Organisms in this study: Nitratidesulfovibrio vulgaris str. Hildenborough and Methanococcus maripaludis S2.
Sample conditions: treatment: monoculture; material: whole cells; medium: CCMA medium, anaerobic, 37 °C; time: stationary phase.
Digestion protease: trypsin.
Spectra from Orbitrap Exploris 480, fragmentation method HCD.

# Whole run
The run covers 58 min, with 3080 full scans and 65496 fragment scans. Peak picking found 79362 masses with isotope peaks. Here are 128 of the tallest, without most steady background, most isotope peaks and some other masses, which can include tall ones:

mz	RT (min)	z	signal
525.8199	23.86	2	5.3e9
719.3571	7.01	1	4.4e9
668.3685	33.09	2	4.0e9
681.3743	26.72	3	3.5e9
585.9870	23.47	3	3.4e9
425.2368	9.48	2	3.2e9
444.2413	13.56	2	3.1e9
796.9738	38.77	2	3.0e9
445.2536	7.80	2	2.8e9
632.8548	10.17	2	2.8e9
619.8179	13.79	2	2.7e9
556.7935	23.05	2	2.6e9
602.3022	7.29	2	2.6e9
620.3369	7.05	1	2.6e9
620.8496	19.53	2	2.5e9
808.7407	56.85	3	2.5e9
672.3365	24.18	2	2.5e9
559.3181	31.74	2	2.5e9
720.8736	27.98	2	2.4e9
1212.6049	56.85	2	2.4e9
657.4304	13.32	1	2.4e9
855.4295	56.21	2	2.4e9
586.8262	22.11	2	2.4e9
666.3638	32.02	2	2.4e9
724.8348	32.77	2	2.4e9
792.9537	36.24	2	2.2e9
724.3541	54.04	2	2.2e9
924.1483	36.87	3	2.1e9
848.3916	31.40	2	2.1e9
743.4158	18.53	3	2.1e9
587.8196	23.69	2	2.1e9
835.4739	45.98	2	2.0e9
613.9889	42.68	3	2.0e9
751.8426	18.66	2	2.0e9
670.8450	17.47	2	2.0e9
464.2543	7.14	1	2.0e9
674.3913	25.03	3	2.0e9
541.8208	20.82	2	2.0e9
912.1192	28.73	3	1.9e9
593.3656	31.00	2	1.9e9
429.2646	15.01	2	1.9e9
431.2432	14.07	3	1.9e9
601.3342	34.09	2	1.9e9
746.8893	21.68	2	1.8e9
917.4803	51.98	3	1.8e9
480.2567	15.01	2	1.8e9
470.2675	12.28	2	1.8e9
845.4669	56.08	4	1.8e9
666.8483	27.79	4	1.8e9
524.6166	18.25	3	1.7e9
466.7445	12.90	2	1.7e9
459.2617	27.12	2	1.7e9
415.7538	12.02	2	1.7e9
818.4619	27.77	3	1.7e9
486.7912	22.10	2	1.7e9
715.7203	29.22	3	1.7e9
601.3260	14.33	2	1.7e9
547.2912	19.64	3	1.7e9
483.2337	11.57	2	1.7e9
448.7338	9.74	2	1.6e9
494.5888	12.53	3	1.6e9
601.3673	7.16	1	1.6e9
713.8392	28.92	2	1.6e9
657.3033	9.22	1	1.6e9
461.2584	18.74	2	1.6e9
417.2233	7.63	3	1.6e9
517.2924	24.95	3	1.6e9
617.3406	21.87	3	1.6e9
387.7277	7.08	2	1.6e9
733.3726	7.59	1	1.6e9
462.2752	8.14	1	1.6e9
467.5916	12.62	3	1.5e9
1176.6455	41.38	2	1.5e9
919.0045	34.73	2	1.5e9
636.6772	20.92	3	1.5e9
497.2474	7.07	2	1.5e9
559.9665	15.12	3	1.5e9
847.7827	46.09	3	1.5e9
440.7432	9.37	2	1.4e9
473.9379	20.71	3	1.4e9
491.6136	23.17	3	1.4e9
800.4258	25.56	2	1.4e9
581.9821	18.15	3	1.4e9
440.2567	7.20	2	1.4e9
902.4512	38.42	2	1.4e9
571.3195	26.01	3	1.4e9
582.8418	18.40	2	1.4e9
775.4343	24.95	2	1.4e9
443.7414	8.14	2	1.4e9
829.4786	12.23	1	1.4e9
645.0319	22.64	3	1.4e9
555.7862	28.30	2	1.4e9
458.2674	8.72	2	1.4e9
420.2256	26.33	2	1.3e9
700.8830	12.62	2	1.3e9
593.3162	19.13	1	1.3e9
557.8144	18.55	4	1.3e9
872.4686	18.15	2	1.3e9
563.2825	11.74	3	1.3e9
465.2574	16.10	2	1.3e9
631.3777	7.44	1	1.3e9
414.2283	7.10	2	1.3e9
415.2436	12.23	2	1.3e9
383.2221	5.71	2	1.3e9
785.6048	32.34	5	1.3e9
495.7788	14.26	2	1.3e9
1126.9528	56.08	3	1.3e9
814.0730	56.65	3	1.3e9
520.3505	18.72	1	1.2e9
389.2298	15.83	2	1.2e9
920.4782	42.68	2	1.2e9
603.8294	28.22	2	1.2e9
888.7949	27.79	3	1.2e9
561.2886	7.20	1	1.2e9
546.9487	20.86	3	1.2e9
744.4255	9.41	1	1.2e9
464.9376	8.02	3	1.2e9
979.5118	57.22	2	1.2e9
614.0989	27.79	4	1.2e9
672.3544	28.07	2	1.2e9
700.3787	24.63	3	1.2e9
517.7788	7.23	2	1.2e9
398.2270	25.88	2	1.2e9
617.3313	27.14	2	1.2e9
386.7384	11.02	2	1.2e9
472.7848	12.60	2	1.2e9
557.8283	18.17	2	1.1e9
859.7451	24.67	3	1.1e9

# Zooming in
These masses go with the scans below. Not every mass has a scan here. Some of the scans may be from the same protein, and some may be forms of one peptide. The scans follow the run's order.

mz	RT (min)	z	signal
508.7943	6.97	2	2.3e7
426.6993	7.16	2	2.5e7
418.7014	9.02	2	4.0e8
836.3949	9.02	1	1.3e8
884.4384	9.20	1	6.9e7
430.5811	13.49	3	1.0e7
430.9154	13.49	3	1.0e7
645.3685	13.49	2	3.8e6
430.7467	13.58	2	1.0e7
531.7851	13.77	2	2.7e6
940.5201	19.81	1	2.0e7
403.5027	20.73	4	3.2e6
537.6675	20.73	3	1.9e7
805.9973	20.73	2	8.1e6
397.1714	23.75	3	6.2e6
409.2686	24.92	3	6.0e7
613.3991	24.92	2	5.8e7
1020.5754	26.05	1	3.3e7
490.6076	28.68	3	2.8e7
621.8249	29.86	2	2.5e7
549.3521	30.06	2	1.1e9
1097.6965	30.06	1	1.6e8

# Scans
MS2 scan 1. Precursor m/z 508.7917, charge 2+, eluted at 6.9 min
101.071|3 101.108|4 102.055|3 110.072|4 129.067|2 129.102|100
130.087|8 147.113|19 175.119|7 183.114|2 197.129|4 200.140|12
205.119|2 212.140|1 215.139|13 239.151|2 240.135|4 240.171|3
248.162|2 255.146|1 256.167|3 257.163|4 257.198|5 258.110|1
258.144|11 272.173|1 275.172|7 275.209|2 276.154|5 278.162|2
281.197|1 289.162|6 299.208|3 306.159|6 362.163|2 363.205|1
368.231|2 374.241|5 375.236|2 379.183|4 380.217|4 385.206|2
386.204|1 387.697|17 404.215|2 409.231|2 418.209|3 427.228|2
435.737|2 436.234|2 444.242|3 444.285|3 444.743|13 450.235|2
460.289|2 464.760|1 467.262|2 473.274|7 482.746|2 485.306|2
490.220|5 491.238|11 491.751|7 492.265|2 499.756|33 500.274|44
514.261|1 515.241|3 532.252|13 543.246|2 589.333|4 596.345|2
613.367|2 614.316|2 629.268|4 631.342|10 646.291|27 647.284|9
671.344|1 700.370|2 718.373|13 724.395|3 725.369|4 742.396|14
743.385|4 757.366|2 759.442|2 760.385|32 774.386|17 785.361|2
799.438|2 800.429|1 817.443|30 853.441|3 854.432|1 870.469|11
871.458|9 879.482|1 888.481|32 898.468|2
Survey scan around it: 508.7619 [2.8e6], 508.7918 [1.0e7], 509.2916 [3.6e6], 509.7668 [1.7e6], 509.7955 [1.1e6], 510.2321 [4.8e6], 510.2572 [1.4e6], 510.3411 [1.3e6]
Ions assigned: 147.11 y1; 275.17 y2; 404.22 y3; 631.34 y5; 760.39 y6; 888.48 y7; 444.74 y7++; 257.20 b2; 485.31 b4; 613.37 b5; 870.47 b7; 435.74 b7++; 129.10 y1-H2O; 130.09 y1-NH3; 257.16 y2-H2O; 258.14 y2-NH3; 386.20 y3-H2O; 514.26 y4-H2O; 515.24 y4-NH3; 614.32 y5-NH3; 871.46 y7-NH3; 436.23 y7-NH3++; 240.17 b2-NH3; 368.23 b3-H2O; 596.35 b5-NH3; 724.40 b6-H2O; 853.44 b7-NH3; 427.23 b7-NH3++; 101.11 a1; 500.27 parent-NH3++; 101.07 imm(Q); 102.06 imm(E)
Possible peptides: {"KKEVQEQK": "99%"}
From: Large ribosomal subunit protein eL19 (rpl19e, Q6LXD5)

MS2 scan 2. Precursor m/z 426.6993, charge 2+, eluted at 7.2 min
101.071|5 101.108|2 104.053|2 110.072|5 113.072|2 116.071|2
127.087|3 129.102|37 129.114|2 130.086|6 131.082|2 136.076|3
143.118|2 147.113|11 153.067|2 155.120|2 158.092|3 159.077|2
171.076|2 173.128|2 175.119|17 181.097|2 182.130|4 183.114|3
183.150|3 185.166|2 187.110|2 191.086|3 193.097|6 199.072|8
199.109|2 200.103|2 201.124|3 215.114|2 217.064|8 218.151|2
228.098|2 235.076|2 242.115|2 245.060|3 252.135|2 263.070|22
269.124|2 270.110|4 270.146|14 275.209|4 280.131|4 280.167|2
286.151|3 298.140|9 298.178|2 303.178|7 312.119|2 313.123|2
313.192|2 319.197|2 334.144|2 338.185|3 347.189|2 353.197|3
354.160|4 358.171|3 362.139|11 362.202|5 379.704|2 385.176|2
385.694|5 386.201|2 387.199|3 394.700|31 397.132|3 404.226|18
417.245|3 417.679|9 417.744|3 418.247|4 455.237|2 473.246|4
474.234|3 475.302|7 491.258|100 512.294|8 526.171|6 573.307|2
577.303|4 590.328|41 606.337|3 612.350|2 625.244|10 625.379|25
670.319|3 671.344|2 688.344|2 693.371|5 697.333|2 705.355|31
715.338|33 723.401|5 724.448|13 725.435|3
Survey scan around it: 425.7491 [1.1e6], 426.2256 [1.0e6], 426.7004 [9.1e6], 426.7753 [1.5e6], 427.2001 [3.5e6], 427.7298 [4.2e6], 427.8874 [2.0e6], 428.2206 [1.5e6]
Ions assigned: 175.12 y1; 303.18 y2; 404.23 y3; 491.26 y4; 590.33 y5; 705.36 y6; 263.07 b2; 362.14 b3; 158.09 y1-NH3; 286.15 y2-NH3; 387.20 y3-NH3; 473.25 y4-H2O; 474.23 y4-NH3; 199.07 b2-CH4SO; 245.06 b2-H2O; 298.14 b3-CH4SO; 385.18 b4-CH4SO; 235.08 a2; 334.14 a3; 394.70 parent-CH4SO++; 101.07 imm(Q); 104.05 imm(M); 129.11 imm(R)
Possible peptides: {"M[Oxidation]DVSTQR": "99%"}
From: Large ribosomal subunit protein eL19 (rpl19e, Q6LXD5)

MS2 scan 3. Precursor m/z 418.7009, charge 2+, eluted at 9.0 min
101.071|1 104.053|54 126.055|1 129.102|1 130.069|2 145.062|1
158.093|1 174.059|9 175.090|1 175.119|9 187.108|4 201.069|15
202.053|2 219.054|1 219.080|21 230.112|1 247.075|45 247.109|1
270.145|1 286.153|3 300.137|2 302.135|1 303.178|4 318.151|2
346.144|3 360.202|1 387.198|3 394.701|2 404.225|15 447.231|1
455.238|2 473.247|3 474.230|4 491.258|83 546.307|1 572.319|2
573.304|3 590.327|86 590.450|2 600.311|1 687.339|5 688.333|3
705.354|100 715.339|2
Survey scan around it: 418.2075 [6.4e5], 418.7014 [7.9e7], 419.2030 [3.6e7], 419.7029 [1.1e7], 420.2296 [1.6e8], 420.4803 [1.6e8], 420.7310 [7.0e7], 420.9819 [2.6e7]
Against scan 2, this peptide measures about 16.00 Da lighter. Shared peaks include scan 2's y1, y2, y3, y4, y5 and y6. Moved by the same mass: that scan's b2 to 247.08, b3 to 346.14.
Ions assigned: 175.12 y1; 303.18 y2; 404.23 y3; 491.26 y4; 590.33 y5; 705.35 y6; 247.08 b2; 346.14 b3; 158.09 y1-NH3; 286.15 y2-NH3; 387.20 y3-NH3; 473.25 y4-H2O; 474.23 y4-NH3; 572.32 y5-H2O; 573.30 y5-NH3; 687.34 y6-H2O; 688.33 y6-NH3; 219.08 a2; 318.15 a3; 187.11 int VS; 230.11 int TQ; 302.14 int DVS; 101.07 imm(Q); 104.05 imm(M)
Possible peptides: {"MDVSTQR": "99%"}
From: Large ribosomal subunit protein eL19 (rpl19e, Q6LXD5)

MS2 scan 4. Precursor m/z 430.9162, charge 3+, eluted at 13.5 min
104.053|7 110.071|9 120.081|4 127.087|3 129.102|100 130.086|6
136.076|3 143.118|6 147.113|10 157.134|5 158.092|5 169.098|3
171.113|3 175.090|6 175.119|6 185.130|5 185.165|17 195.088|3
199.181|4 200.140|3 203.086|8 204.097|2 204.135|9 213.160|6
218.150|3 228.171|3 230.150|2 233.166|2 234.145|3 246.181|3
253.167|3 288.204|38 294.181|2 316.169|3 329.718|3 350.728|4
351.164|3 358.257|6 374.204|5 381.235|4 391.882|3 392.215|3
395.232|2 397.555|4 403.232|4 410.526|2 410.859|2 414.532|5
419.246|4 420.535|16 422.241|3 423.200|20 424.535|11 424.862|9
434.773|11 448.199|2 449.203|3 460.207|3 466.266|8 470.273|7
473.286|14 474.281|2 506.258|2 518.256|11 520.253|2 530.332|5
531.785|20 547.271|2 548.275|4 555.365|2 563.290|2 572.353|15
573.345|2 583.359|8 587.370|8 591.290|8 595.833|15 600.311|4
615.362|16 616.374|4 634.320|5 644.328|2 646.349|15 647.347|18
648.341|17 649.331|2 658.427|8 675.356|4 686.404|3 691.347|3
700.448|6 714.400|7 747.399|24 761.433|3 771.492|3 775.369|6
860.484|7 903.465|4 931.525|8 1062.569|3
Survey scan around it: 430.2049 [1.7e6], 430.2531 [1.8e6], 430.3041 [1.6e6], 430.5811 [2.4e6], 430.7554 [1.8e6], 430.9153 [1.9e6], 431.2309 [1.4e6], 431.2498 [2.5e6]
Ions assigned: 175.12 y1; 288.20 y2; 403.23 y3; 518.26 y4; 646.35 y5; 747.40 y6; 374.20 y6++; 860.48 y7; 931.53 y8; 466.27 y8++; 1062.57 y9; 531.79 y9++; 595.83 y10++; 397.56 y10+++; 228.17 b2; 158.09 y1-NH3; 316.17 int MAI; 460.21 int TKDD; 104.05 imm(M); 647.35 y5 13C
Possible peptides: {"VKMAITKDDIR via the M+1 peak": "99%"}
From: Large ribosomal subunit protein eL19 (rpl19e, Q6LXD5)

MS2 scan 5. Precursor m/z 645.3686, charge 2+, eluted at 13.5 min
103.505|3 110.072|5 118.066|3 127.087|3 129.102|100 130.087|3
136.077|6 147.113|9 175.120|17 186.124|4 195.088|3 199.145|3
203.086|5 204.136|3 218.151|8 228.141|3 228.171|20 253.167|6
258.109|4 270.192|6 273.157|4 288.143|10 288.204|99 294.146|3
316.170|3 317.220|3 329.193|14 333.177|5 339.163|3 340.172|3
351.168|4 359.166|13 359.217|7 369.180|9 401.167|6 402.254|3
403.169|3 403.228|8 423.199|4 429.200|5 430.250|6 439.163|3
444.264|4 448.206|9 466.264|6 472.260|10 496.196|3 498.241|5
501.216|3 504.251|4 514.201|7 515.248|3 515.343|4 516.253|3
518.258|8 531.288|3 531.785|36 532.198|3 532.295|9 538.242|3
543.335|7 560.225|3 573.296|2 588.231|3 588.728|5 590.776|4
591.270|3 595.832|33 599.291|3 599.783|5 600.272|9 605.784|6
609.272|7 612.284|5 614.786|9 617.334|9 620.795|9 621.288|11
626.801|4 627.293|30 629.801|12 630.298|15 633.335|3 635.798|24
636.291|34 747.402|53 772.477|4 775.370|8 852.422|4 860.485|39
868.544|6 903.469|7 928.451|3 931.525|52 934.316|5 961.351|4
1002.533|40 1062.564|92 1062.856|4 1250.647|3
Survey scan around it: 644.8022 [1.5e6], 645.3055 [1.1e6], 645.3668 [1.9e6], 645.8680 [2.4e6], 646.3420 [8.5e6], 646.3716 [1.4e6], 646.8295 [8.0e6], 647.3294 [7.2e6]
Ions assigned: 175.12 y1; 288.20 y2; 403.23 y3; 518.26 y4; 747.40 y6; 860.49 y7; 931.53 y8; 466.26 y8++; 1062.56 y9; 531.79 y9++; 595.83 y10++; 228.17 b2; 430.25 b4; 543.34 b5; 772.48 b7; 1002.53 b9; 270.19 y2-H2O; 402.25 a4; 515.34 a5; 203.09 int MA; 316.17 int MAI; 444.26 int KMAI
Possible peptides: {"VKMAITKDDIR": "99%"}
From: Large ribosomal subunit protein eL19 (rpl19e, Q6LXD5)

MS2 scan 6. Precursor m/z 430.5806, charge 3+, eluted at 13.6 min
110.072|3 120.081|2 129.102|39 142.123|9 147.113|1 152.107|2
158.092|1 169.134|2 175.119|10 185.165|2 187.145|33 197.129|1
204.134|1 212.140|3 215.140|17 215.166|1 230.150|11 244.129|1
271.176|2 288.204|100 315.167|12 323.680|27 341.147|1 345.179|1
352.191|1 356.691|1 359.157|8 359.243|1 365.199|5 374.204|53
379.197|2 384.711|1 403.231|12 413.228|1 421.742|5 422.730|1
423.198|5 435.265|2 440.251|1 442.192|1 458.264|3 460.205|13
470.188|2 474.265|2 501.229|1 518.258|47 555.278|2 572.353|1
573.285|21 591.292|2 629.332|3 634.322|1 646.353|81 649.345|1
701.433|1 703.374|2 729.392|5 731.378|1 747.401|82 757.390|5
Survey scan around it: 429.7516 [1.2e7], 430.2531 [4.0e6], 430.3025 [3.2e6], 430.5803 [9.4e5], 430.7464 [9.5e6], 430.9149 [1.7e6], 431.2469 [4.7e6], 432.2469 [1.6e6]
Same neutral mass as scan 5, at another charge and at about the same time. The peaks in common include scan 5's y1, y2, y3, y4 and y6.
Ions assigned: 175.12 y1; 288.20 y2; 403.23 y3; 518.26 y4; 646.35 y5; 323.68 y5++; 747.40 y6; 374.20 y6++; 158.09 y1-NH3; 271.18 y2-NH3; 501.23 y4-NH3; 629.33 y5-NH3; 315.17 y5-NH3++; 729.39 y6-H2O; 365.20 y6-H2O++; 421.74 y7-H2O++; 187.15 int IT-CO; 197.13 int IT-H2O; 212.14 int TK-H2O; 215.14 int IT; 230.15 int TK; 244.13 int KD; 345.18 int TKD; 359.16 int KDD; 458.26 int ITKD; 460.21 int TKDD
Possible peptides: {"VKMAITKDDIR": "98%"}
From: Large ribosomal subunit protein eL19 (rpl19e, Q6LXD5)
Probably co-isolated: HGIDPAKVDAIR/3 at m/z 431.24, with 359.24 y3; 423.20 b4; 474.27 y4; 591.29 b6; 701.43 y6

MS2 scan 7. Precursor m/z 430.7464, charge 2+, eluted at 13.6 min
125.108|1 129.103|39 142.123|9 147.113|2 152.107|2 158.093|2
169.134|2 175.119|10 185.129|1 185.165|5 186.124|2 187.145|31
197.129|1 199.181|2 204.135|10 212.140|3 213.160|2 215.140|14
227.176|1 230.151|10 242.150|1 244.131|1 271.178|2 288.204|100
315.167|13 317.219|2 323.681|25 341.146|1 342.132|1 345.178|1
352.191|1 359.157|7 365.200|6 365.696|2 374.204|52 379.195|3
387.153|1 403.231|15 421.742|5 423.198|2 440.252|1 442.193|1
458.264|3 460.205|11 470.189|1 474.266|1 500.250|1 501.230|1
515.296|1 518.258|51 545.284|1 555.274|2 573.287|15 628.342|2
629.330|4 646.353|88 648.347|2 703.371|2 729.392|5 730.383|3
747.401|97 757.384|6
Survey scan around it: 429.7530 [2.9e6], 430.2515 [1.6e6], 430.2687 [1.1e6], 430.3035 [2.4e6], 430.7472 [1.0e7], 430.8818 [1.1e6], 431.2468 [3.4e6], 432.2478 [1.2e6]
Against scan 6, the neutral mass is about 429.24 Da lighter. Recurring here: that scan's y1, y2, y3, y4, y5, y5++, y6 and y6++.
Ions assigned: 175.12 y1; 288.20 y2; 403.23 y3; 518.26 y4; 646.35 y5; 323.68 y5++; 747.40 y6; 374.20 y6++; 215.14 b2; 458.26 b4; 573.29 b5; 158.09 y1-NH3; 271.18 y2-NH3; 500.25 y4-H2O; 501.23 y4-NH3; 628.34 y5-H2O; 629.33 y5-NH3; 315.17 y5-NH3++; 729.39 y6-H2O; 365.20 y6-H2O++; 197.13 b2-H2O; 440.25 b4-H2O; 555.27 b5-H2O; 187.15 a2; 421.74 parent-H2O++; 212.14 int TK-H2O; 230.15 int TK; 244.13 int KD; 345.18 int TKD; 359.16 int KDD; 460.21 int TKDD
Possible peptides: {"ITKDDIR": "99%"}
From: Large ribosomal subunit protein eL19 (rpl19e, Q6LXD5)

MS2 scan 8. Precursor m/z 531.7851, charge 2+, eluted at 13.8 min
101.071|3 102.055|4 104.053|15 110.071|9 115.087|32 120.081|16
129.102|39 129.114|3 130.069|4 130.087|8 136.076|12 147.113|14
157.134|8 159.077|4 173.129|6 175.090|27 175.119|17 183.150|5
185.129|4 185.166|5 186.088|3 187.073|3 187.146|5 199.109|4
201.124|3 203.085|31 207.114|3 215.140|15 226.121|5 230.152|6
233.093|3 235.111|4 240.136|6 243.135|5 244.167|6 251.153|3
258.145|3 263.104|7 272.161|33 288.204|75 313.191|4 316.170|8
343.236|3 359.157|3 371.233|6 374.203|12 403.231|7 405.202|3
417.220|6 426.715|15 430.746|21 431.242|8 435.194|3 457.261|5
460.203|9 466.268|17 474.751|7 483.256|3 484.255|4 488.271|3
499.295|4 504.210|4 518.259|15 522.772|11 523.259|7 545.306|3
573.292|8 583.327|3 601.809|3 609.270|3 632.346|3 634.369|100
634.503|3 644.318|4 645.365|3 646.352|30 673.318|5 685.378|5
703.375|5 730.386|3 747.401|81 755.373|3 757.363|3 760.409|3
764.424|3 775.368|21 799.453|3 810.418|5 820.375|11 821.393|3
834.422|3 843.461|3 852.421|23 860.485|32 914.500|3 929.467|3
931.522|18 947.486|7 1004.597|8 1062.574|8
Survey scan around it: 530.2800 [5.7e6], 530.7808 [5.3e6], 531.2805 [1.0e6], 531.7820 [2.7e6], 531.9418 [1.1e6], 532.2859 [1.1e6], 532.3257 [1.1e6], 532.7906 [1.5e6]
Relative to scan 7, the neutral mass is about 202.08 Da heavier. Shared peaks include scan 7's y1, y2, y3, y4, y5, y6 and y6++. Moved by the same mass: that scan's b2 to 417.22 (b4 here), b5 to 775.37 (b7 here).
Ions assigned: 175.12 y1; 288.20 y2; 403.23 y3; 518.26 y4; 646.35 y5; 747.40 y6; 374.20 y6++; 860.49 y7; 430.75 y7++; 931.52 y8; 466.27 y8++; 203.09 b2; 316.17 b3; 417.22 b4; 775.37 b7; 843.46 y7-NH3; 914.50 y8-NH3; 457.26 y8-H2O++; 757.36 b7-H2O; 175.09 a2; 157.13 int AI-CO; 185.13 int AI; 187.15 int IT-CO; 215.14 int IT; 230.15 int TK; 343.24 int ITK; 359.16 int KDD; 460.20 int TKDD; 104.05 imm(M); 129.11 imm(R)
Possible peptides: {"MAITKDDIR": "99%"}
From: Large ribosomal subunit protein eL19 (rpl19e, Q6LXD5)

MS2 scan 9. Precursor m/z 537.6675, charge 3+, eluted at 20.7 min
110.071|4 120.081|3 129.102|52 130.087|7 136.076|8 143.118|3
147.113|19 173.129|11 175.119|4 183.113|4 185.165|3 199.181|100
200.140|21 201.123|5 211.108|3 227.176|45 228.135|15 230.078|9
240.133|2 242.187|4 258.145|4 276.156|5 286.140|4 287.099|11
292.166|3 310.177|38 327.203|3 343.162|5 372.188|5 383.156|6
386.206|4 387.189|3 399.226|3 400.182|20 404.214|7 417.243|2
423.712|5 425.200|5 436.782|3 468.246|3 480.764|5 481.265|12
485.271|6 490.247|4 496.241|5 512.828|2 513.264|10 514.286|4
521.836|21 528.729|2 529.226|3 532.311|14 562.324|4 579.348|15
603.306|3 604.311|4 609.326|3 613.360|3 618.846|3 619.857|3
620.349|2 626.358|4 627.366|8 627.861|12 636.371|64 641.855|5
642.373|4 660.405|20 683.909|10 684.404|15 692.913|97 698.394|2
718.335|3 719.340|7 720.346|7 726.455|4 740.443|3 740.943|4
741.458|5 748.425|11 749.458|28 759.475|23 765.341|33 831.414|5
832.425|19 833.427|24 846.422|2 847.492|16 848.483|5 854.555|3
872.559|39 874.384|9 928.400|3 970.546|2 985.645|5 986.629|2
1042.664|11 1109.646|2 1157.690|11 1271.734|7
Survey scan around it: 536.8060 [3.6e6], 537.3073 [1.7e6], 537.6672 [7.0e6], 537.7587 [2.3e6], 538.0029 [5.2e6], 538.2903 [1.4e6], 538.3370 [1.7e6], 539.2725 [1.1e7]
Ions assigned: 147.11 y1; 276.16 y2; 404.21 y3; 532.31 y4; 660.41 y5; 759.48 y6; 872.56 y7; 436.78 y7++; 985.65 y8; 1042.66 y9; 521.84 y9++; 1157.69 y10; 579.35 y10++; 1271.73 y11; 636.37 y11++; 692.91 y12++; 749.46 y13++; 227.18 b2; 626.36 b6; 129.10 y1-H2O; 130.09 y1-NH3; 258.15 y2-H2O; 386.21 y3-H2O; 387.19 y3-NH3; 741.46 y6-H2O; 854.56 y7-H2O; 512.83 y9-H2O++; 627.37 y11-H2O++; 627.86 y11-NH3++; 683.91 y12-H2O++; 684.40 y12-NH3++; 740.44 y13-H2O++; 740.94 y13-NH3++; 609.33 b6-NH3; 199.18 a2; 200.14 int IN-CO; 228.14 int IN; 230.08 int ND; 286.14 int DGI; 287.10 int NDG; 343.16 int IND; 399.23 int DGII; 400.18 int INDG
Possible peptides: {"LLINDGIIVKKQEK": "99%"}
From: Large ribosomal subunit protein eL19 (rpl19e, Q6LXD5)

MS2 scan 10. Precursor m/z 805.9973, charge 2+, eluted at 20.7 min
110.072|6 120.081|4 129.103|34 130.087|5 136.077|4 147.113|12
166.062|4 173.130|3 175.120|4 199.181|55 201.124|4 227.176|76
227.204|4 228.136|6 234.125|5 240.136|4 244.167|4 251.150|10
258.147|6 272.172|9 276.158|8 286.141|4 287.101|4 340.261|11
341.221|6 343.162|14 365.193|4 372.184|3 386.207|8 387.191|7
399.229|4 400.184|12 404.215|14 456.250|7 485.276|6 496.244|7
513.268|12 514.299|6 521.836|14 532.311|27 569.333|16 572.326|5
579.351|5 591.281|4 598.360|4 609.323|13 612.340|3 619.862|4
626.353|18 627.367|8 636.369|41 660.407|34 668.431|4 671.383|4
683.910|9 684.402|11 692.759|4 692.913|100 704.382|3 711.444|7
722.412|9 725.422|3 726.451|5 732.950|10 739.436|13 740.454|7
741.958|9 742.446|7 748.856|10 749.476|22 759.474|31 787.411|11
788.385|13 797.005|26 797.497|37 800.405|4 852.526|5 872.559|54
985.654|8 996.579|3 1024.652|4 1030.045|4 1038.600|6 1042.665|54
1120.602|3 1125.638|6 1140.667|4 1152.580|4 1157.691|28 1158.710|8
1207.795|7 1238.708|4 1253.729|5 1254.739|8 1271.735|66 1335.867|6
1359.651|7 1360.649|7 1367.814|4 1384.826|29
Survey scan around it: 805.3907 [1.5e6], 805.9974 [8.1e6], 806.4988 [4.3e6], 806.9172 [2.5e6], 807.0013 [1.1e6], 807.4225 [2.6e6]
The same neutral mass as scan 9, in a different charge state and at about the same time. Recurring here: scan 9's y8, y9, y9++, y10, y10++, y11, y11++ and y12++.
Ions assigned: 147.11 y1; 276.16 y2; 404.22 y3; 532.31 y4; 660.41 y5; 759.47 y6; 872.56 y7; 985.65 y8; 1042.67 y9; 521.84 y9++; 1157.69 y10; 579.35 y10++; 1271.74 y11; 636.37 y11++; 1384.83 y12; 692.91 y12++; 227.18 b2; 340.26 b3; 569.33 b5; 626.35 b6; 739.44 b7; 852.53 b8; 1207.80 b11; 668.43 b12++; 732.95 b13++; 129.10 y1-H2O; 130.09 y1-NH3; 258.15 y2-H2O; 386.21 y3-H2O; 387.19 y3-NH3; 514.30 y4-H2O; 742.45 y6-NH3; 1024.65 y9-H2O; 1140.67 y10-NH3; 1253.73 y11-H2O; 627.37 y11-H2O++; 683.91 y12-H2O++; 684.40 y12-NH3++; 740.45 y13-H2O++; 609.32 b6-NH3; 722.41 b7-NH3; 199.18 a2; 598.36 a6; 711.44 a7; 228.14 int IN; 286.14 int DGI; 287.10 int NDG; 341.22 int LIN; 343.16 int IND; 400.18 int INDG; 456.25 int LIND; 1254.74 y11-H2O 13C
Possible peptides: {"LLINDGIIVKKQEK": "99%"}
From: Large ribosomal subunit protein eL19 (rpl19e, Q6LXD5)

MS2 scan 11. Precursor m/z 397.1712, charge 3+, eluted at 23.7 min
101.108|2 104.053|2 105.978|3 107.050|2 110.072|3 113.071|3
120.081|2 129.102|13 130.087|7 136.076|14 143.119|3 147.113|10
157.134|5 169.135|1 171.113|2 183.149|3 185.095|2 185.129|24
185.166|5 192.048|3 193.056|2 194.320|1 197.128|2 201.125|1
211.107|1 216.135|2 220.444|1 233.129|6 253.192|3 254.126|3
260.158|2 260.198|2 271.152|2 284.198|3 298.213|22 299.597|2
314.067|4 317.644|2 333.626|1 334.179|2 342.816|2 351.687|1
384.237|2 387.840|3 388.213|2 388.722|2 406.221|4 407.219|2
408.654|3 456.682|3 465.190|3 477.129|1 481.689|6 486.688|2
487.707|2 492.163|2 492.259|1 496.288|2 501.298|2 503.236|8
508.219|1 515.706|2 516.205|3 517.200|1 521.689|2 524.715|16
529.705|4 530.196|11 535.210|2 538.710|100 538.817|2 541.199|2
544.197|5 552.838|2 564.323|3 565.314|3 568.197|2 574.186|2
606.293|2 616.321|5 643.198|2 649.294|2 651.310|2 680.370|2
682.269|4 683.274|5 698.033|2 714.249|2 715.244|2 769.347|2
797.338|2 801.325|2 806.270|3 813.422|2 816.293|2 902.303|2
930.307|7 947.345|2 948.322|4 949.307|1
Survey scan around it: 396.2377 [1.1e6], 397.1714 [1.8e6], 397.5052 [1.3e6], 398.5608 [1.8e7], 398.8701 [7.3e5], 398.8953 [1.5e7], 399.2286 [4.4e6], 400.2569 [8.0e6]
Ions assigned: -
Possible peptides: unassigned

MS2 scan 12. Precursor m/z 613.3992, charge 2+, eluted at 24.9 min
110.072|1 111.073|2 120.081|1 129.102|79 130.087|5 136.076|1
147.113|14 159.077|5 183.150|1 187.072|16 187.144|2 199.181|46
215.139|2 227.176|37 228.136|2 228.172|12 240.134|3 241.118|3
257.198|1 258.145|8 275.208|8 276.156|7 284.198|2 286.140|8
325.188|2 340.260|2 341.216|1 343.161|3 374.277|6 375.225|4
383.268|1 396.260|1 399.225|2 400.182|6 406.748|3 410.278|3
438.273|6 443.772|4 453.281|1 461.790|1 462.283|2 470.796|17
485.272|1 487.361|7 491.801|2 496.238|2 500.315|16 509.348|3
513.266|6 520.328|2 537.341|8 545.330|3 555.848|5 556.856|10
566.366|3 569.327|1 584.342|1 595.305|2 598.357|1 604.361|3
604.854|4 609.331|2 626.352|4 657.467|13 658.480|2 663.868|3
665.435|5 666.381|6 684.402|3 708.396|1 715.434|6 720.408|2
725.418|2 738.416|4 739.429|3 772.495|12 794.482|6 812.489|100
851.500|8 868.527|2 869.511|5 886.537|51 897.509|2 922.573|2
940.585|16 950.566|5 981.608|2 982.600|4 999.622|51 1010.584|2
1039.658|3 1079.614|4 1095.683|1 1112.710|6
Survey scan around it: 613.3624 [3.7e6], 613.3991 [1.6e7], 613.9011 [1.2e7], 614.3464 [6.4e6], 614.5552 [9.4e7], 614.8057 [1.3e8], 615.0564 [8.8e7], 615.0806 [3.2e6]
Compared with scan 10, the neutral mass is about 385.20 Da lighter. Shared peaks include that scan's b2, b3, b5, b6, b7 and y1. Moved by the same mass: that scan's y5 to 275.21 (y2 here), y6 to 374.28 (y3 here), y7 to 487.36 (y4 here), y9 to 657.47 (y6 here), y10 to 772.50 (y7 here).
Ions assigned: 147.11 y1; 275.21 y2; 374.28 y3; 487.36 y4; 657.47 y6; 772.50 y7; 886.54 y8; 443.77 y8++; 999.62 y9; 500.32 y9++; 1112.71 y10; 556.86 y10++; 227.18 b2; 340.26 b3; 569.33 b5; 626.35 b6; 739.43 b7; 129.10 y1-H2O; 130.09 y1-NH3; 257.20 y2-H2O; 868.53 y8-H2O; 869.51 y8-NH3; 981.61 y9-H2O; 982.60 y9-NH3; 491.80 y9-NH3++; 1095.68 y10-NH3; 609.33 b6-NH3; 199.18 a2; 598.36 a6; 228.14 int IN; 228.17 int VK; 284.20 int GII; 286.14 int DGI; 341.22 int LIN; 343.16 int IND; 383.27 int GIIV; 399.23 int DGII; 400.18 int INDG
Possible peptides: {"LLINDGIIVKK": "99%"}
From: Large ribosomal subunit protein eL19 (rpl19e, Q6LXD5)

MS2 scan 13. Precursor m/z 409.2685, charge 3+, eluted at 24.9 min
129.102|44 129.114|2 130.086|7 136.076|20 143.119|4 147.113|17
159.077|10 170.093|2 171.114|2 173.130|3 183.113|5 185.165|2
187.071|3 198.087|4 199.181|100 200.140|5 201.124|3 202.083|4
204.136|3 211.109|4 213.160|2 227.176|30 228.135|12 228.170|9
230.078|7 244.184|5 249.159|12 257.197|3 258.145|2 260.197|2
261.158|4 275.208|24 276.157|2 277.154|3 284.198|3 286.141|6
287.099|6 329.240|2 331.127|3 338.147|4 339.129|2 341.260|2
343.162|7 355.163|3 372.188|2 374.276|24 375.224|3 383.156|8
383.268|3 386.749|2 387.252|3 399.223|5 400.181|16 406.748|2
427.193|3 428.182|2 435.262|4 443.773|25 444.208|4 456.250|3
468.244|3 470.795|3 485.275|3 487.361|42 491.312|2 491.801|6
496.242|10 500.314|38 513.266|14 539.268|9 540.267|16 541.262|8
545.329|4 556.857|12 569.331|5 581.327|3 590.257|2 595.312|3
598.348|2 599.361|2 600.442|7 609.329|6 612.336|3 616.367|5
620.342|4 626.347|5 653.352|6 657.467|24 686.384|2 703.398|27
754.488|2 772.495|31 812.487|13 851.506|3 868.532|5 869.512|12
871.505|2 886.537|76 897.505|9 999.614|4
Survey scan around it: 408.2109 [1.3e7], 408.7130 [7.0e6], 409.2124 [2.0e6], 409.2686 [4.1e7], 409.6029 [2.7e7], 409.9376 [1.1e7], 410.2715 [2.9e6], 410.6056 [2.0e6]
The same neutral mass as scan 12, at another charge and at about the same time. The peaks in common include that scan's y4, y6, y7, y8, y8++, y9, y9++ and y10++.
Ions assigned: 147.11 y1; 275.21 y2; 374.28 y3; 487.36 y4; 244.18 y4++; 600.44 y5; 657.47 y6; 329.24 y6++; 772.50 y7; 386.75 y7++; 886.54 y8; 443.77 y8++; 999.61 y9; 500.31 y9++; 556.86 y10++; 227.18 b2; 569.33 b5; 626.35 b6; 129.10 y1-H2O; 130.09 y1-NH3; 257.20 y2-H2O; 754.49 y7-H2O; 868.53 y8-H2O; 869.51 y8-NH3; 435.26 y8-NH3++; 491.31 y9-H2O++; 491.80 y9-NH3++; 609.33 b6-NH3; 199.18 a2; 143.12 int GI-CO; 171.11 int GI; 185.17 int IV-CO; 200.14 int IN-CO; 202.08 int ND-CO; 213.16 int IV; 228.14 int IN; 228.17 int VK; 230.08 int ND; 284.20 int GII; 286.14 int DGI; 287.10 int NDG; 343.16 int IND; 383.27 int GIIV; 399.22 int DGII; 400.18 int INDG
Possible peptides: {"LLINDGIIVKK": "99%"}
From: Large ribosomal subunit protein eL19 (rpl19e, Q6LXD5)

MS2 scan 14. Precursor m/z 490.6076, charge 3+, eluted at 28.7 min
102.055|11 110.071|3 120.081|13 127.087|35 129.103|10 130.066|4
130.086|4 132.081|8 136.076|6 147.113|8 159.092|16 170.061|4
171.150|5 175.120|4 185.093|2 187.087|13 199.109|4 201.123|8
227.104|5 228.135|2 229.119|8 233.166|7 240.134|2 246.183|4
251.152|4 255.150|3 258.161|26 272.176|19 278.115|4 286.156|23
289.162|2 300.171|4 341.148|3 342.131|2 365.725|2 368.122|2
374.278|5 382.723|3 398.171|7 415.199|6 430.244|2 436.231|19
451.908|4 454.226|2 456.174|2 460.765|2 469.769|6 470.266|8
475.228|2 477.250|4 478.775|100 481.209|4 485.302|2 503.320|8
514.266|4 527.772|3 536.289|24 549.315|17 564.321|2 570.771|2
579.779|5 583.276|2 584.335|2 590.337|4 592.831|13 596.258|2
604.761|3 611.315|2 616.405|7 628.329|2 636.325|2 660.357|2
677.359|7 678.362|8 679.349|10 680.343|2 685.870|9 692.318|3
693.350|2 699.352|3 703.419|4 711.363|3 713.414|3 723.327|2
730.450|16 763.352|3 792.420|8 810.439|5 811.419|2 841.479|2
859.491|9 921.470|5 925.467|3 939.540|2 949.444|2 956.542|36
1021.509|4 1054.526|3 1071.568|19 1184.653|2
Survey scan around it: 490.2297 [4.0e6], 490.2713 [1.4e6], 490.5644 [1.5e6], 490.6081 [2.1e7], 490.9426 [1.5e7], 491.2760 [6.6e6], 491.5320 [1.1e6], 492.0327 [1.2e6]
Ions assigned: 147.11 y1; 246.18 y2; 374.28 y3; 503.32 y4; 616.41 y5; 730.45 y6; 365.73 y6++; 859.49 y7; 430.24 y7++; 956.54 y8; 478.78 y8++; 1071.57 y9; 536.29 y9++; 1184.65 y10; 592.83 y10++; 685.87 y11++; 286.16 b2; 514.27 b4; 611.32 b5; 129.10 y1-H2O; 130.09 y1-NH3; 713.41 y6-NH3; 841.48 y7-H2O; 469.77 y8-H2O++; 470.27 y8-NH3++; 527.77 y9-NH3++; 677.36 y11-NH3++; 258.16 a2; 199.11 int PE-CO; 201.12 int ID-CO; 227.10 int PE; 228.14 int NL; 229.12 int ID; 272.18 int WI-CO; 300.17 int WI; 341.15 int PEN; 342.13 int DPE; 415.20 int WID; 456.17 int DPEN; 583.28 int PENLE; 711.36 int PENLEK; 102.06 imm(E); 159.09 imm(W)
Possible peptides: {"VWIDPENLEKVK": "99%"}
From: Large ribosomal subunit protein eL19 (rpl19e, Q6LXD5)
Probably co-isolated: VVLHDDIEIFNR/3 at m/z 490.60, with 175.12 y1; 289.16 y2; 436.23 y3; 549.32 y4; 678.36 y5; 921.47 b8

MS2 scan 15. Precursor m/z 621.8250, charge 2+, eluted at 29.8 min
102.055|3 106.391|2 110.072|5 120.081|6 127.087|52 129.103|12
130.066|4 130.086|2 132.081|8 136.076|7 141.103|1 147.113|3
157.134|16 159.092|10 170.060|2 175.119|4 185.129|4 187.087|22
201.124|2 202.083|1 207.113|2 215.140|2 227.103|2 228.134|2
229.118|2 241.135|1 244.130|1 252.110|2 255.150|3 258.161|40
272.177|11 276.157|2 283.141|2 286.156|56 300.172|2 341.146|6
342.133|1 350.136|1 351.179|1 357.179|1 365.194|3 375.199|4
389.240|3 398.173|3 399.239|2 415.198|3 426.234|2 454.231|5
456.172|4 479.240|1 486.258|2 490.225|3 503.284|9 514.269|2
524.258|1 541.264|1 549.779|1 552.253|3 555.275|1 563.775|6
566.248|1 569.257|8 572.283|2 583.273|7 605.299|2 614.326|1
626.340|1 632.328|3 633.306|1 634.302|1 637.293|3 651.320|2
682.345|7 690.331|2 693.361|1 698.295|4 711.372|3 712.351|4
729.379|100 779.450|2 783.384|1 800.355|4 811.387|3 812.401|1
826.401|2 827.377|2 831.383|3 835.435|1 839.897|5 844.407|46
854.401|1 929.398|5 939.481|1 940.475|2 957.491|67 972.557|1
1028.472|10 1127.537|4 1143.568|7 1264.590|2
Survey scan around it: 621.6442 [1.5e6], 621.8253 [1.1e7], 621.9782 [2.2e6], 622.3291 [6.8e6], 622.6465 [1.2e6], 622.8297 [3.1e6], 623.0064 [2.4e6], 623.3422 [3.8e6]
Relative to scan 14, the neutral mass is about 227.17 Da lighter. Shared peaks include scan 14's b2, b4 and y1. Moved by the same mass: that scan's y4 to 276.16 (y2 here), y5 to 389.24 (y3 here), y6 to 503.28 (y4 here), y7 to 632.33 (y5 here), y8 to 729.38 (y6 here).
Ions assigned: 147.11 y1; 276.16 y2; 389.24 y3; 503.28 y4; 632.33 y5; 729.38 y6; 365.19 y6++; 844.41 y7; 957.49 y8; 1143.57 y9; 572.28 y9++; 286.16 b2; 399.24 b3; 514.27 b4; 854.40 b7; 129.10 y1-H2O; 130.09 y1-NH3; 486.26 y4-NH3; 711.37 y6-H2O; 712.35 y6-NH3; 826.40 y7-H2O; 827.38 y7-NH3; 939.48 y8-H2O; 940.48 y8-NH3; 563.78 y9-NH3++; 258.16 a2; 201.12 int ID-CO; 227.10 int PE; 228.13 int NL; 229.12 int ID; 272.18 int WI-CO; 300.17 int WI; 341.15 int PEN; 357.18 int ENL; 415.20 int WID; 454.23 int PENL; 456.17 int DPEN; 583.27 int PENLE; 102.06 imm(E); 159.09 imm(W)
Possible peptides: {"VWIDPENLEK": "99%"}
From: Large ribosomal subunit protein eL19 (rpl19e, Q6LXD5)

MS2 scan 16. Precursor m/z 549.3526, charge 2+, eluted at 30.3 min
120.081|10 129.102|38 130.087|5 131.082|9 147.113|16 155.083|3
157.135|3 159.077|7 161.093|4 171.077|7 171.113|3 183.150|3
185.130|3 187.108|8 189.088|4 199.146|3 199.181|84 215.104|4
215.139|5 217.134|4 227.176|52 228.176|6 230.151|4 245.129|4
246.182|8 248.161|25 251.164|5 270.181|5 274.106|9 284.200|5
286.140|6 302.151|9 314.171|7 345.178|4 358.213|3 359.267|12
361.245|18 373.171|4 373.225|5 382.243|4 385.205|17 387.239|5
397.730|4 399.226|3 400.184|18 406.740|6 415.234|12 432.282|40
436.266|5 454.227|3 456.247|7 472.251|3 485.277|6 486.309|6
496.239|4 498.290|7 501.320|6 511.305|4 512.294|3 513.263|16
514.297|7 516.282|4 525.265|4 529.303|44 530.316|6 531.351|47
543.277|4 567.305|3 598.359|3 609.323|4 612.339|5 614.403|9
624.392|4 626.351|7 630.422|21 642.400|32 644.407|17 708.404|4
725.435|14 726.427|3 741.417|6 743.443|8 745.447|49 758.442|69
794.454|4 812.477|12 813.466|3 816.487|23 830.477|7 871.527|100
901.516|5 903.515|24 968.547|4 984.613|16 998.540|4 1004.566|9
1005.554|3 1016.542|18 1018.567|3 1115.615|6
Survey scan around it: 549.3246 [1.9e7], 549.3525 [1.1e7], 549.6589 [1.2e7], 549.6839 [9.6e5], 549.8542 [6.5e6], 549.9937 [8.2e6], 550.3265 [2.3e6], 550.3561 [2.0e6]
Against scan 13, this peptide measures about 128.09 Da lighter. Shared peaks include scan 13's b2, b6 and y1. Shifted by that mass, divided by the ion's charge: scan 13's y3 to 246.18 (y2 here), y4 to 359.27 (y3 here), y8 to 758.44 (y7 here), y9 to 871.53 (y8 here), y9++ to 436.27 (y8++ here).
Ions assigned: 147.11 y1; 246.18 y2; 359.27 y3; 758.44 y7; 871.53 y8; 436.27 y8++; 984.61 y9; 227.18 b2; 626.35 b6; 129.10 y1-H2O; 130.09 y1-NH3; 741.42 y7-NH3; 609.32 b6-NH3; 199.18 a2; 598.36 a6; 284.20 int GII; 286.14 int DGI; 399.23 int DGII; 400.18 int INDG; 456.25 int LIND
Possible peptides: {"LLINDGIIVK": "99%"}
From: Large ribosomal subunit protein eL19 (rpl19e, Q6LXD5)
Probably co-isolated: KVGPFLTSADVVAITK/3 at m/z 549.33, with 248.16 y2; 361.25 y3; 382.24 b4; 432.28 y4; 531.35 y5; 630.42 y6; 642.40 b6; 743.44 b7; 745.45 y7; 816.49 y8; 830.48 b8; 901.52 b9; 903.52 y9; 1004.57 y10; 1016.54 b10; 1115.62 b11

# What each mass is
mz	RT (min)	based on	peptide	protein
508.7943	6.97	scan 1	KKEVQEQK	rpl19e
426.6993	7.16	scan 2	M[Oxidation]DVSTQR	rpl19e
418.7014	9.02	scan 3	MDVSTQR	rpl19e
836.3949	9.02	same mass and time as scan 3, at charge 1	MDVSTQR	rpl19e
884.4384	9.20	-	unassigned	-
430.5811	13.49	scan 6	VKMAITKDDIR	rpl19e
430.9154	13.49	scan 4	VKMAITKDDIR via the M+1 peak	rpl19e
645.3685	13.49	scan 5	VKMAITKDDIR	rpl19e
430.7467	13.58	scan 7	ITKDDIR	rpl19e
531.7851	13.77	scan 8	MAITKDDIR	rpl19e
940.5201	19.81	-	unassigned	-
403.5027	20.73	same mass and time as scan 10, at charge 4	LLINDGIIVKKQEK	rpl19e
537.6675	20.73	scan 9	LLINDGIIVKKQEK	rpl19e
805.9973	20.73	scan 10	LLINDGIIVKKQEK	rpl19e
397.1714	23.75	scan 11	unassigned	-
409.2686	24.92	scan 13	LLINDGIIVKK	rpl19e
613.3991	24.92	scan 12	LLINDGIIVKK	rpl19e
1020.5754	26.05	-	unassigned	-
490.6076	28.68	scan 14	VWIDPENLEKVK	rpl19e
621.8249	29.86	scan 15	VWIDPENLEK	rpl19e
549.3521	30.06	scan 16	LLINDGIIVK	rpl19e
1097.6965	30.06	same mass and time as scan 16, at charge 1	LLINDGIIVK	rpl19e

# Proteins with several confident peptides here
- Scans 1, 2, 3, 4, 5, 6, 7, 8, 9, 10, 12, 13, 14, 15 and 16: 10 peptides of Large ribosomal subunit protein eL19 (rpl19e, Q6LXD5). These scans cover residues 1-7, 21-55 and 62-69 of its 149 residues.